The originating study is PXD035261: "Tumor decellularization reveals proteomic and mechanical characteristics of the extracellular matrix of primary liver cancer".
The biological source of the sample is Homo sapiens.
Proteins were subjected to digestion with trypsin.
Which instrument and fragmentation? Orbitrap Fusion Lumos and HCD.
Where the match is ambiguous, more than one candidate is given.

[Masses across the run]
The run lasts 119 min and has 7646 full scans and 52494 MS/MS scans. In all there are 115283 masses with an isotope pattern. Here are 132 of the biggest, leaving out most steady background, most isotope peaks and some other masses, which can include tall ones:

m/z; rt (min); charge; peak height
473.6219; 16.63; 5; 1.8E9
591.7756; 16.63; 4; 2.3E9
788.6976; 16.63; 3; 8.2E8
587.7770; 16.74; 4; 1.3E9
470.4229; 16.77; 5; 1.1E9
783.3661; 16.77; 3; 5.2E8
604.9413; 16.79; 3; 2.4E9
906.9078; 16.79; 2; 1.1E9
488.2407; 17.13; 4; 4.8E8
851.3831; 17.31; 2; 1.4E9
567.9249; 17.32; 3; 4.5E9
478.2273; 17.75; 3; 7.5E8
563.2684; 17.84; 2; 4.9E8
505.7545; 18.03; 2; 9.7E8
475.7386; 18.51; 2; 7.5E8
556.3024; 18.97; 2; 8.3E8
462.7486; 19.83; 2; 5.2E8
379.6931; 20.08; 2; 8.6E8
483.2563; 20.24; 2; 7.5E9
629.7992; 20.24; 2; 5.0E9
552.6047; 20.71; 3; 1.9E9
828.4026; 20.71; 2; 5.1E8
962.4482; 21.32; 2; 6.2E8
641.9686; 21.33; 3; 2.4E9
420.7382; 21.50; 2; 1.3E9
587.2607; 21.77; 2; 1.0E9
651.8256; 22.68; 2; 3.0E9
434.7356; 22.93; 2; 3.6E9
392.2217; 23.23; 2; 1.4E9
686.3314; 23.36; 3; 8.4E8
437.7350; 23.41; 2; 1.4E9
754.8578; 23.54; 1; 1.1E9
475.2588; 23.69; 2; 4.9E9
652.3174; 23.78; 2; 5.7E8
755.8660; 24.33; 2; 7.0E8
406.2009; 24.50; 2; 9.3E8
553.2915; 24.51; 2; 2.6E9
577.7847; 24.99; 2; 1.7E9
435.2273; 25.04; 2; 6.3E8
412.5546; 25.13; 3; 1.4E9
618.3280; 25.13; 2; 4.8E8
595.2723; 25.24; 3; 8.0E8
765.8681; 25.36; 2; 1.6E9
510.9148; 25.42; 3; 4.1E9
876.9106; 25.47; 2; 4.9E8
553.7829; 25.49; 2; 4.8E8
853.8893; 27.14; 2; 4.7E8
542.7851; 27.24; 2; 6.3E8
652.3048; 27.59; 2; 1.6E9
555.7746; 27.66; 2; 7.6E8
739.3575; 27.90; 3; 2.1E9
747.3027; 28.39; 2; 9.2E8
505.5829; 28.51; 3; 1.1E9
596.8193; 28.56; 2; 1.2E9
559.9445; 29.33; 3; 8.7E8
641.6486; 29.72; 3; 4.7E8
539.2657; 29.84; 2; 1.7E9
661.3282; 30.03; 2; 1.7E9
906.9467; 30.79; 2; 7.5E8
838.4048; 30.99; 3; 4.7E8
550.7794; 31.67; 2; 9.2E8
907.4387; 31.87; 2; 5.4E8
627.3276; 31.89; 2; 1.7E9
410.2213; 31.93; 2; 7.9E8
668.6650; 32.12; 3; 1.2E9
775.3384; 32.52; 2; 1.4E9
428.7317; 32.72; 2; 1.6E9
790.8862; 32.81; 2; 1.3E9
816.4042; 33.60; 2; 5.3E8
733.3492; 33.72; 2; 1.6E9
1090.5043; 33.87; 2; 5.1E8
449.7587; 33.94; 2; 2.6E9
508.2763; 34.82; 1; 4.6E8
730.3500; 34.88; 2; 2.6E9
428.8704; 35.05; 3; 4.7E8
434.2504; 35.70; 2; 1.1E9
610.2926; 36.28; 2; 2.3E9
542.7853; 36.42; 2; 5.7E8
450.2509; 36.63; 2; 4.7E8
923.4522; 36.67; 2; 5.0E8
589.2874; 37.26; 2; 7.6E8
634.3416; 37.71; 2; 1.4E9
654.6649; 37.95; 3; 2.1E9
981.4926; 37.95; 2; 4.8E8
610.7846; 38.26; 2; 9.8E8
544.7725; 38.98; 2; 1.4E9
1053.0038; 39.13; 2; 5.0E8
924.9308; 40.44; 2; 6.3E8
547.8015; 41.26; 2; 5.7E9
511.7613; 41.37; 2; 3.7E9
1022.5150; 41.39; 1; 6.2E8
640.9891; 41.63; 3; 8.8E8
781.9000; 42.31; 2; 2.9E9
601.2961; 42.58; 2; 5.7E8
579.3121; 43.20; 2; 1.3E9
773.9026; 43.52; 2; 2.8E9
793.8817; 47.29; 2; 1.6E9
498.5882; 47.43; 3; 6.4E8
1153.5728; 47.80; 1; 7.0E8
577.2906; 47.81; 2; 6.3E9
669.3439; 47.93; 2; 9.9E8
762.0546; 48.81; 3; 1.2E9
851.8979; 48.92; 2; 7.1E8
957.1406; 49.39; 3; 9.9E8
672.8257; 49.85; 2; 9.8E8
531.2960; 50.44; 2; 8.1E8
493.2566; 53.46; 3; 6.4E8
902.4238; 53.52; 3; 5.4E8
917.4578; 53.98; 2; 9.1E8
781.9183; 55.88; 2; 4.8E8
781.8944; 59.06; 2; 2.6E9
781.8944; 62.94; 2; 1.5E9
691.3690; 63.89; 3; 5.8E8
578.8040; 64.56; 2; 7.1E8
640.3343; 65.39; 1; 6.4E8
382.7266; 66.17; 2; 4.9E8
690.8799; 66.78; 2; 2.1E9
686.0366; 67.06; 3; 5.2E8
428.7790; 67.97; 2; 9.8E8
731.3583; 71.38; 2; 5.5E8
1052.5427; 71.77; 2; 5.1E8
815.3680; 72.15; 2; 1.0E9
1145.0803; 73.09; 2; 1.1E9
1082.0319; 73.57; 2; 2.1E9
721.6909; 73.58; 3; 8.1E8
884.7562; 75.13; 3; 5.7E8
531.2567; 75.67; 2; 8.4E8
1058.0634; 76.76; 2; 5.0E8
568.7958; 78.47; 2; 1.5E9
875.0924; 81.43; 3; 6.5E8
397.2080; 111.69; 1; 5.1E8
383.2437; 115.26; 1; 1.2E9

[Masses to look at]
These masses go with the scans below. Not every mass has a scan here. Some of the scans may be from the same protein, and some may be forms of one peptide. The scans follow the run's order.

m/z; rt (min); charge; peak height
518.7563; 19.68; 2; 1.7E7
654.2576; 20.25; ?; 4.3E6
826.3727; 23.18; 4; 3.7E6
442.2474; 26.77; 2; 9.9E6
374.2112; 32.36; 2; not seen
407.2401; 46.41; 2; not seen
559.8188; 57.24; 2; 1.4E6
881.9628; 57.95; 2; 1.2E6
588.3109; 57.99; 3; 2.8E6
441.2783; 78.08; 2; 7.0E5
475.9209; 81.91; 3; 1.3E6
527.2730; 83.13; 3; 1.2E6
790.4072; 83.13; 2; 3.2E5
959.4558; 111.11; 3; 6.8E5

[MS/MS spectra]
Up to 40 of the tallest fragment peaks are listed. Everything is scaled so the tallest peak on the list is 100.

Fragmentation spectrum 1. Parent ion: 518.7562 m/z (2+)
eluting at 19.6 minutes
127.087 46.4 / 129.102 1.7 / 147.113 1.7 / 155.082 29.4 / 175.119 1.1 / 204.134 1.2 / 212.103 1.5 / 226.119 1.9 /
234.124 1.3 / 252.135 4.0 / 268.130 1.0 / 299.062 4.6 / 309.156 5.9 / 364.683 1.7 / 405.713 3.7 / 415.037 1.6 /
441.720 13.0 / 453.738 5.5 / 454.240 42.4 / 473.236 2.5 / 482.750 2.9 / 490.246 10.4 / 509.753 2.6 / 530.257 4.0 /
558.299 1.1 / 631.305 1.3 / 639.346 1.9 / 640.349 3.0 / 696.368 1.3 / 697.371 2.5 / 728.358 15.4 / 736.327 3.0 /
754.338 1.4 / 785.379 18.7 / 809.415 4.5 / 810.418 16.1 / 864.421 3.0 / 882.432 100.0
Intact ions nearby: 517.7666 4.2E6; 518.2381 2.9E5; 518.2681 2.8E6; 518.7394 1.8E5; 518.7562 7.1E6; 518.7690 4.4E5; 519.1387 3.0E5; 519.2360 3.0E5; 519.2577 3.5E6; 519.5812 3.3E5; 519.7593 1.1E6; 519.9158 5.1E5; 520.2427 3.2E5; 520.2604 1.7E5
Peak identities: 147.113: y1, 473.236: y5, 530.257: y6, 631.305: y7, 728.358: y8, 364.683: y8++, 785.379: y9, 882.432: y10, 441.720: y10++, 490.246: y11++, 155.082: b2, 252.135: b3, 309.156: b4, 129.102: y1-H2O, 864.421: y10-H2O, 234.124: b3-H2O, 127.087: a2, 509.753: p-H2O++, 212.103: internal-GPG
Sequence: GPPGPTGPGGDK
Match confidence: 0.99

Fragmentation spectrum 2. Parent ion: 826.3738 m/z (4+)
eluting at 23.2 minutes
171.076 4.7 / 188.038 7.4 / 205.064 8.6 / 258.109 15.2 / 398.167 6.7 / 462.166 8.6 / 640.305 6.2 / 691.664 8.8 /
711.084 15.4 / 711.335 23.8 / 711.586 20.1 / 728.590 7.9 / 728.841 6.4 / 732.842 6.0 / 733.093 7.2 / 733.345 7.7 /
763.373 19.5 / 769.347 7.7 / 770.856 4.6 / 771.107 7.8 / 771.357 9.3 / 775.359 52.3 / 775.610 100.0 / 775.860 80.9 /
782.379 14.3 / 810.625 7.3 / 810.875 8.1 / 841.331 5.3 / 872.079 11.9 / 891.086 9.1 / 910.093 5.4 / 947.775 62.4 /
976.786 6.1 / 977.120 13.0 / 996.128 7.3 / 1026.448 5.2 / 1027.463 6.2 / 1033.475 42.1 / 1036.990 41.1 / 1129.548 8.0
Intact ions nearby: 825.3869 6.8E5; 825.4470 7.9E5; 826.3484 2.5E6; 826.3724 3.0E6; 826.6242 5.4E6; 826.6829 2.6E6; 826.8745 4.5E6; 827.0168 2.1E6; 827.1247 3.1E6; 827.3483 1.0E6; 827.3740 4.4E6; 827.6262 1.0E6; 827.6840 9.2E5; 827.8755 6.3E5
Peak identities: 640.305: y20+++, 1036.990: y22++, 691.664: y22+++, 1129.548: y24++, 872.079: y28+++, 891.086: y29+++, 910.093: y30+++, 947.775: y31+++, 976.786: y32+++, 1033.475: y34+++, 775.359: y34++++, 205.064: b2, 462.166: b5, 763.373: y8-NH3, 398.167: b5-CH4SO, 258.109: internal-P(ox)GS, 775.610: y34++++ 13C, 775.860: y34++++ 13C2, 977.120: y32+++ 13C
Sequence: GM(ox)P(ox)GSP(ox)GGPGSDGKPGPP(ox)GSQGESGRP(ox)GP(ox)PGPSGPR
Match confidence: 0.10
Close rivals: GM(ox)P(ox)GSP(ox)GGPGSDGKPGP(ox)PGSQGESGRP(ox)GPP(ox)GPSGPR (confidence 0.10); GM(ox)P(ox)GSP(ox)GGPGSDGKP(ox)GPPGSQGESGRP(ox)GP(ox)PGPSGPR (confidence 0.10)

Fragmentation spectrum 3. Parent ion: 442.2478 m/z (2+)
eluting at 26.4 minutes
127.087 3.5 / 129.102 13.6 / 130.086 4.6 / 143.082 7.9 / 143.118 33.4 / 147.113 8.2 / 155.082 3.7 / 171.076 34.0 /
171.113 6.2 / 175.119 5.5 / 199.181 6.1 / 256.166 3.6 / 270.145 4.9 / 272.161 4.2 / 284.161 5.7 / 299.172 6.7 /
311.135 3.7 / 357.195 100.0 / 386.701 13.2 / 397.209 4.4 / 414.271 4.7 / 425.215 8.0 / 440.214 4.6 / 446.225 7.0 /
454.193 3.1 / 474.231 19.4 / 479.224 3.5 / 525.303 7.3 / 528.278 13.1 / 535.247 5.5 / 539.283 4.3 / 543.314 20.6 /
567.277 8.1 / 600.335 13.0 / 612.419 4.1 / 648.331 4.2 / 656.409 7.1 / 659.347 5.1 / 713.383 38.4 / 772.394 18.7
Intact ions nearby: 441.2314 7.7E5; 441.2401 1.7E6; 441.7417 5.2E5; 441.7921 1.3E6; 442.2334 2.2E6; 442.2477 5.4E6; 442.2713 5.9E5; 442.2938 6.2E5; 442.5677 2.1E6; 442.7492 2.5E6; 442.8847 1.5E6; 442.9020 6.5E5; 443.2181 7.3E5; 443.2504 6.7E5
Peak identities: 147.113: y1, 543.314: y5, 272.161: y5++, 600.335: y6, 713.383: y7, 357.195: y7++, 171.113: b2, 284.161: b3, 567.277: b6, 129.102: y1-H2O, 130.086: y1-NH3, 143.118: a2, 256.166: a3, 539.283: a6, 143.082: internal-P(ox)G-CO, 171.076: internal-P(ox)G, 397.209: internal-LP(ox)GP(ox), 454.193: internal-P(ox)GP(ox)P(ox)G
Sequence: GLP(ox)GP(ox)P(ox)GIK
Match confidence: 0.85

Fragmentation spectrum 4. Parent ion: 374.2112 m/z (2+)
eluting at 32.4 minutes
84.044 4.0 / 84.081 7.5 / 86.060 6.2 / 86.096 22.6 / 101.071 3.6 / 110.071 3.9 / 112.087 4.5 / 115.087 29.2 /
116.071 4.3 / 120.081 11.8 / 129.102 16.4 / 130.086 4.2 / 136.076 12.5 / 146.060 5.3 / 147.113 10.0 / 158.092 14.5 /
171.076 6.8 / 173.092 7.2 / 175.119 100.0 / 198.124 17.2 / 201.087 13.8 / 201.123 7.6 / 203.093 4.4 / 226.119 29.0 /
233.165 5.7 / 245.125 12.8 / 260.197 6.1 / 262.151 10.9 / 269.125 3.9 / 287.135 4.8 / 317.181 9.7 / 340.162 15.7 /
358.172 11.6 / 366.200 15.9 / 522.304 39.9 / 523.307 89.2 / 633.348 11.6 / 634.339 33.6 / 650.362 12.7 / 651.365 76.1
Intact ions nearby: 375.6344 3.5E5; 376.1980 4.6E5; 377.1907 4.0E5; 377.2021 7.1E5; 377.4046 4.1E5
Peak identities: 175.119: y1, 522.304: y4, 650.362: y6, 226.119: b3, 158.092: y1-NH3, 198.124: a3, 86.096: imm. L/I, 112.087: imm. R-NH3, 136.076: imm. Y
Sequence: PAGALYR
Match confidence: 0.75

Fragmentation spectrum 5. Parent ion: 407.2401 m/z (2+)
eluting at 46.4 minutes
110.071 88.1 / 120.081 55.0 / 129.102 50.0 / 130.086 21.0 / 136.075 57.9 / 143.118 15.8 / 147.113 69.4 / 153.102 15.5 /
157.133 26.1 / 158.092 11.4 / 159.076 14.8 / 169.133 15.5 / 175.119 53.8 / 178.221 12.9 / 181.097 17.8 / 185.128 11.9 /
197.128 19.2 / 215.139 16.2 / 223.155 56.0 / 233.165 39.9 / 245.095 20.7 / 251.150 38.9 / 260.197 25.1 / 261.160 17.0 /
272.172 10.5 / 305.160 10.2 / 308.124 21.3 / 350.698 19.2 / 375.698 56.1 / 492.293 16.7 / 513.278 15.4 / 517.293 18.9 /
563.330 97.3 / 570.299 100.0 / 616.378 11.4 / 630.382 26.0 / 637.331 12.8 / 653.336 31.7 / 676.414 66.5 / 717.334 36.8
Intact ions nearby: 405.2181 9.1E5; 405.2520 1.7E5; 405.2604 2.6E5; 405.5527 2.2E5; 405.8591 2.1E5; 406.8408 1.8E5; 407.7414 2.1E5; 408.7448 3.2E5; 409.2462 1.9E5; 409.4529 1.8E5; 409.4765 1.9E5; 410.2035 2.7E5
Peak identities: 175.119: y1, 563.330: y5, 676.414: y6, 251.150: b2, 492.293: b5, 158.092: y1-NH3, 305.160: y2-NH3, 223.155: a2, 110.071: imm. H, 120.081: imm. F
Sequence: HLAGLFR
Match confidence: 0.95

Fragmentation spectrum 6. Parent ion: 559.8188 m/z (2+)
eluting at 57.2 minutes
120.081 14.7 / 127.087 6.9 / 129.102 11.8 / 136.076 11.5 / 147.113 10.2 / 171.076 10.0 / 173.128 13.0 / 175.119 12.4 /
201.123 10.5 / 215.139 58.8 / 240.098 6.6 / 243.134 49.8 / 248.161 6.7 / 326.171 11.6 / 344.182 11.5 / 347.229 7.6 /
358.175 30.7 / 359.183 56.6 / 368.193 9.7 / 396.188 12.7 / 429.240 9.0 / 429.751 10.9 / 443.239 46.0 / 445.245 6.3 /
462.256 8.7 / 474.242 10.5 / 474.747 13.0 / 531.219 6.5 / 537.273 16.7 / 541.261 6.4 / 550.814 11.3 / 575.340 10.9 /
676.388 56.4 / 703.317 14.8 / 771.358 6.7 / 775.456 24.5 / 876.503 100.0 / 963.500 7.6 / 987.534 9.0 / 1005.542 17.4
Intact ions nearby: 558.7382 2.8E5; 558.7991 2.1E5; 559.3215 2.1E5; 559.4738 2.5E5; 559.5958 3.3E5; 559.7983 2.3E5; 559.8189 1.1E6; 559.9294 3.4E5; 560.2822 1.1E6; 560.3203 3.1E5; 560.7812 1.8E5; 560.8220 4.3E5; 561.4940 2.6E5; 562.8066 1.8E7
Peak identities: 147.113: y1, 248.161: y2, 347.229: y3, 462.256: y4, 575.340: y5, 676.388: y6, 775.456: y7, 876.503: y8, 1005.542: y9, 243.134: b2, 344.182: b3, 129.102: y1-H2O, 429.751: y8-H2O++, 987.534: y9-H2O, 326.171: b3-H2O, 215.139: a2, 550.814: p-H2O++, 173.128: internal-TV-CO, 201.123: internal-TV
Sequence: LETVTLDVTK
Match confidence: 0.99

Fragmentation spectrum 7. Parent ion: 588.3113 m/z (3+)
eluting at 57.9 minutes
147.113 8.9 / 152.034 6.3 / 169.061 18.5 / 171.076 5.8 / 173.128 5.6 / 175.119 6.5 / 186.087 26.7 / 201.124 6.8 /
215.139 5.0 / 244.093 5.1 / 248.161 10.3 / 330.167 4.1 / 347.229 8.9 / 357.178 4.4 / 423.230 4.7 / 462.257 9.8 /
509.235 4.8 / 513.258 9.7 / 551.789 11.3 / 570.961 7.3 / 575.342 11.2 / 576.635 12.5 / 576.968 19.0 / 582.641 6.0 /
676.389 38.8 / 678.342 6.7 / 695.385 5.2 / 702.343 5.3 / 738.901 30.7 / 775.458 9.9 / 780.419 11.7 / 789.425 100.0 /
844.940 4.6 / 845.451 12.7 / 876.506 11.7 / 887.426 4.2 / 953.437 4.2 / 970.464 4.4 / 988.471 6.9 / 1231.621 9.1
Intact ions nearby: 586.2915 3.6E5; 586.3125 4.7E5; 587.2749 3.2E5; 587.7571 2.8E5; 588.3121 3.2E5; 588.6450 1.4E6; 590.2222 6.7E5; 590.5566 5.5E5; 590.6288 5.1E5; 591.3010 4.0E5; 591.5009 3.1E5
Compared with scan 6, this peptide measures about 644.29 Da heavier. The peaks in common include scan 6's y1, y2, y3, y4, y5, y6, y7 and y8. Shifted by that mass: scan 6's b2 to 887.426 (b8 here), b3 to 988.471 (b9 here).
Peak identities: 147.113: y1, 248.161: y2, 347.229: y3, 462.257: y4, 575.342: y5, 676.389: y6, 775.458: y7, 876.506: y8, 695.385: y12++, 738.901: y13++, 789.425: y14++, 186.087: b2, 887.426: b8, 988.471: b9, 780.419: y14-H2O++, 844.940: y15-NH3++, 169.061: b2-NH3, 970.464: b9-H2O, 582.641: p-NH3+++, 173.128: internal-TV-CO, 201.124: internal-TV, 215.139: internal-TL, 330.167: internal-ETV
Sequence: GQTSDRLETVTLDVTK
Match confidence: 0.99

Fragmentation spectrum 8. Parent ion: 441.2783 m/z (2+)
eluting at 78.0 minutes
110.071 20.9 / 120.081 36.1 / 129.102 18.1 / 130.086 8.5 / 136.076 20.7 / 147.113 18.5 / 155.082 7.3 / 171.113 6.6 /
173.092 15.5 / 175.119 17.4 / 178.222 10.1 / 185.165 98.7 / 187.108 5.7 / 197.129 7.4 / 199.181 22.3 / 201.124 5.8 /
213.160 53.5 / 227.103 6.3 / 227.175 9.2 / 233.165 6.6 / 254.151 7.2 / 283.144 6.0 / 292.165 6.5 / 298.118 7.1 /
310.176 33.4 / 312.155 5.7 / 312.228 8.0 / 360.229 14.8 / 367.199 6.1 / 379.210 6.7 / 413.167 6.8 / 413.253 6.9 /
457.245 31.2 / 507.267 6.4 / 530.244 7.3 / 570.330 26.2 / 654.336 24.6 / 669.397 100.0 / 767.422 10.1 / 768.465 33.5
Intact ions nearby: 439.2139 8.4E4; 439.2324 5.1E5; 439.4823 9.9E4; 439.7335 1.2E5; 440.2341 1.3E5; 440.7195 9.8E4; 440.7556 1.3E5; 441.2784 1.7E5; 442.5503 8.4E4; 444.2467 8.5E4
Peak identities: 147.113: y1, 310.176: y2, 457.245: y3, 570.330: y4, 669.397: y5, 768.465: y6, 213.160: b2, 312.228: b3, 129.102: y1-H2O, 130.086: y1-NH3, 292.165: y2-H2O, 185.165: a2, 360.229: internal-VLF, 120.081: imm. F, 136.076: imm. Y
Sequence: IVVLFYK
Match confidence: 0.99

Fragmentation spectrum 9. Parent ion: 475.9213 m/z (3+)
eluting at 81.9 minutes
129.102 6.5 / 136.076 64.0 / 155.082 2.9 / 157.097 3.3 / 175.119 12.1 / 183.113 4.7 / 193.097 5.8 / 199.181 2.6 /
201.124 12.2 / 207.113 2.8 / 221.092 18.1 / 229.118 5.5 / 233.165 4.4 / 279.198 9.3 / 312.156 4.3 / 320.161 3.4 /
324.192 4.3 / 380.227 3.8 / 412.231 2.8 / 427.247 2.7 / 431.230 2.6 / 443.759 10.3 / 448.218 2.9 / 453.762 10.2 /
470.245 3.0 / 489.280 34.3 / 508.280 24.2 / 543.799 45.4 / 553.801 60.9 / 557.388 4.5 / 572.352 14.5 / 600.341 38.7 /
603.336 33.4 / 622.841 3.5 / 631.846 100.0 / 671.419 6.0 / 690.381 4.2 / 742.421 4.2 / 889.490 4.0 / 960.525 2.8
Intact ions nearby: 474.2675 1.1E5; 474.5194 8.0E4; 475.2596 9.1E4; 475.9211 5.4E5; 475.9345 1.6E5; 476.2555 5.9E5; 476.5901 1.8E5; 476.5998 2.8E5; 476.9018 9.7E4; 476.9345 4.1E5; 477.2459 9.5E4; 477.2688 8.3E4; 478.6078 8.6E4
Peak identities: 175.119: y1, 557.388: y4, 279.198: y4++, 380.227: y6++, 453.762: y7++, 489.280: y8++, 553.801: y9++, 603.336: y10++, 631.846: y11++, 221.092: b2, 320.161: b3, 742.421: y6-NH3, 889.490: y7-NH3, 960.525: y8-NH3, 622.841: y11-H2O++, 193.097: a2, 470.245: p-NH3+++, 129.102: internal-GV-CO, 157.097: internal-GV, 201.124: internal-VE-CO, 229.118: internal-VE, 136.076: imm. Y
Sequence: YGVEAFSDILRR
Match confidence: 0.99

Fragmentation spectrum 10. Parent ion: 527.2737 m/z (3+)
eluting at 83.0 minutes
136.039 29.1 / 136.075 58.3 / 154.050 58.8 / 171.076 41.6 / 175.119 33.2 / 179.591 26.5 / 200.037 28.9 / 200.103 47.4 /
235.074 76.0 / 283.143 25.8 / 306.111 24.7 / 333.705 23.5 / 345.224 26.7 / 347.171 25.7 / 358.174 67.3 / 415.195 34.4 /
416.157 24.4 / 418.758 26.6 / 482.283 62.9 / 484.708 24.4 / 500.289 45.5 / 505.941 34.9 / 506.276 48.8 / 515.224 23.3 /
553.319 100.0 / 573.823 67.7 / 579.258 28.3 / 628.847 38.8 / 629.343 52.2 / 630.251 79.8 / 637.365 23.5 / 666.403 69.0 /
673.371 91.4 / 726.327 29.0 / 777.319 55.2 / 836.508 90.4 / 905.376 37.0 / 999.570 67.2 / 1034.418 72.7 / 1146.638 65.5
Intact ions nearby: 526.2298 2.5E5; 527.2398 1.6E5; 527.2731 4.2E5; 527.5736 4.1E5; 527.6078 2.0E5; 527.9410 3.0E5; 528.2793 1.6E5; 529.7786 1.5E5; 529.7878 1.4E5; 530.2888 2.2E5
Peak identities: 175.119: y1, 345.224: y3, 482.283: y4, 553.319: y5, 666.403: y6, 333.705: y6++, 836.508: y8, 418.758: y8++, 999.570: y9, 500.289: y9++, 1146.638: y10, 573.823: y10++, 673.371: y12++, 235.074: b2, 306.111: b3, 629.343: y11-NH3++, 171.076: b2-CH4SO, 416.157: b4-H2O, 505.941: p-CH4SO+++, 200.103: internal-AQ, 347.171: internal-AQF, 136.075: imm. Y, 506.276: p-CH4SO+++ 13C
Sequence: SM(ox)AQFYGLLAHVAR
Match confidence: 0.99

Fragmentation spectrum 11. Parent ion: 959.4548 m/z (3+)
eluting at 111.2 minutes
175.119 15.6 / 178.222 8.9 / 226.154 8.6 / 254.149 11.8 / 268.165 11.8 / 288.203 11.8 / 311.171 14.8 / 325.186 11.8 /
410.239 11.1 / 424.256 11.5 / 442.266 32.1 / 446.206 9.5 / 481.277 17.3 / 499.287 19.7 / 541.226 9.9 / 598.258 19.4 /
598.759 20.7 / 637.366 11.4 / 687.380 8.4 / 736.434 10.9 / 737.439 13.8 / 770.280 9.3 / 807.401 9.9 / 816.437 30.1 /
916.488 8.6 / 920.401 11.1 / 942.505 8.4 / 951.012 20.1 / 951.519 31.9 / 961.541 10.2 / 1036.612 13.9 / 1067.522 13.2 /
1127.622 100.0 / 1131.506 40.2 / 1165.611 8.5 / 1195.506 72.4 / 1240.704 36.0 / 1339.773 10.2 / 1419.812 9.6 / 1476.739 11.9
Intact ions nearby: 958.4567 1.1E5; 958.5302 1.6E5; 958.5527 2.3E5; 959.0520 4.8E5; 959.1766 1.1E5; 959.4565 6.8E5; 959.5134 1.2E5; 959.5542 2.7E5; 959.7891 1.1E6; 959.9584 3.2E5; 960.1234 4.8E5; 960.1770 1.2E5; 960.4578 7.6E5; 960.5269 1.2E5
Peak identities: 175.119: y1, 770.280: y6, 1195.506: y11, 598.258: y11++, 1165.611: b10, 598.759: y11++ 13C
Sequence: YAETLFDILVAGGM(ox)LAPGGTLADDM(diox)MR
Match confidence: 0.20
Close rivals: YAETLFDILVAGGM(ox)LAPGGTLADDMM(diox)R (confidence 0.15)

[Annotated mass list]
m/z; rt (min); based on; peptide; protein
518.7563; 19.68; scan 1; GPPGPTGPGGDK; COL3A1
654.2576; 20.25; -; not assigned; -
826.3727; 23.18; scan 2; GM(ox)P(ox)GSP(ox)GGPGSDGKPGPP(ox)GSQGESGRP(ox)GP(ox)PGPSGPR (only a guess); COL3A1, if the peptide is right
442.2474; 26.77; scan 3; GLP(ox)GP(ox)P(ox)GIK; COL3A1 (or a close relative)
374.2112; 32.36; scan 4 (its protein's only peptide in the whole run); PAGALYR (uncertain); DCTN1, if the peptide is right (rests on one peptide)
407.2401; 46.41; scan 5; HLAGLFR; GLB1L
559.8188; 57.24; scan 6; LETVTLDVTK; HSD17B6 (or a close relative)
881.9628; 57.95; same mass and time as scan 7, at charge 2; GQTSDRLETVTLDVTK; HSD17B6 (or a close relative)
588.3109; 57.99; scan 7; GQTSDRLETVTLDVTK; HSD17B6 (or a close relative)
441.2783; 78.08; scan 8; IVVLFYK; BZW1 (or a close relative)
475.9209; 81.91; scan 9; YGVEAFSDILRR; HSD17B6
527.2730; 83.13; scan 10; SM(ox)AQFYGLLAHVAR; GLYCTK
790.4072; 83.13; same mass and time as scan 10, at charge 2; SM(ox)AQFYGLLAHVAR; GLYCTK
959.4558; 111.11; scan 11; YAETLFDILVAGGM(ox)LAPGGTLADDM(diox)MR (only a guess); BZW1, if the peptide is right

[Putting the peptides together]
- Scans 1 and 3: 2 peptides of Collagen alpha-1(III) chain (COL3A1, P02461). These scans cover residues 243-251 and 618-629 of its 1466 residues. 1 of the peptides could also come from a close relative. Scan 2 may belong here too.
- Scans 6, 7 and 9: 3 peptides of 17-beta-hydroxysteroid dehydrogenase type 6 (HSD17B6, O14756). These scans cover residues 71-86 and 181-192 of its 317 residues. 2 of the peptides could also come from a close relative.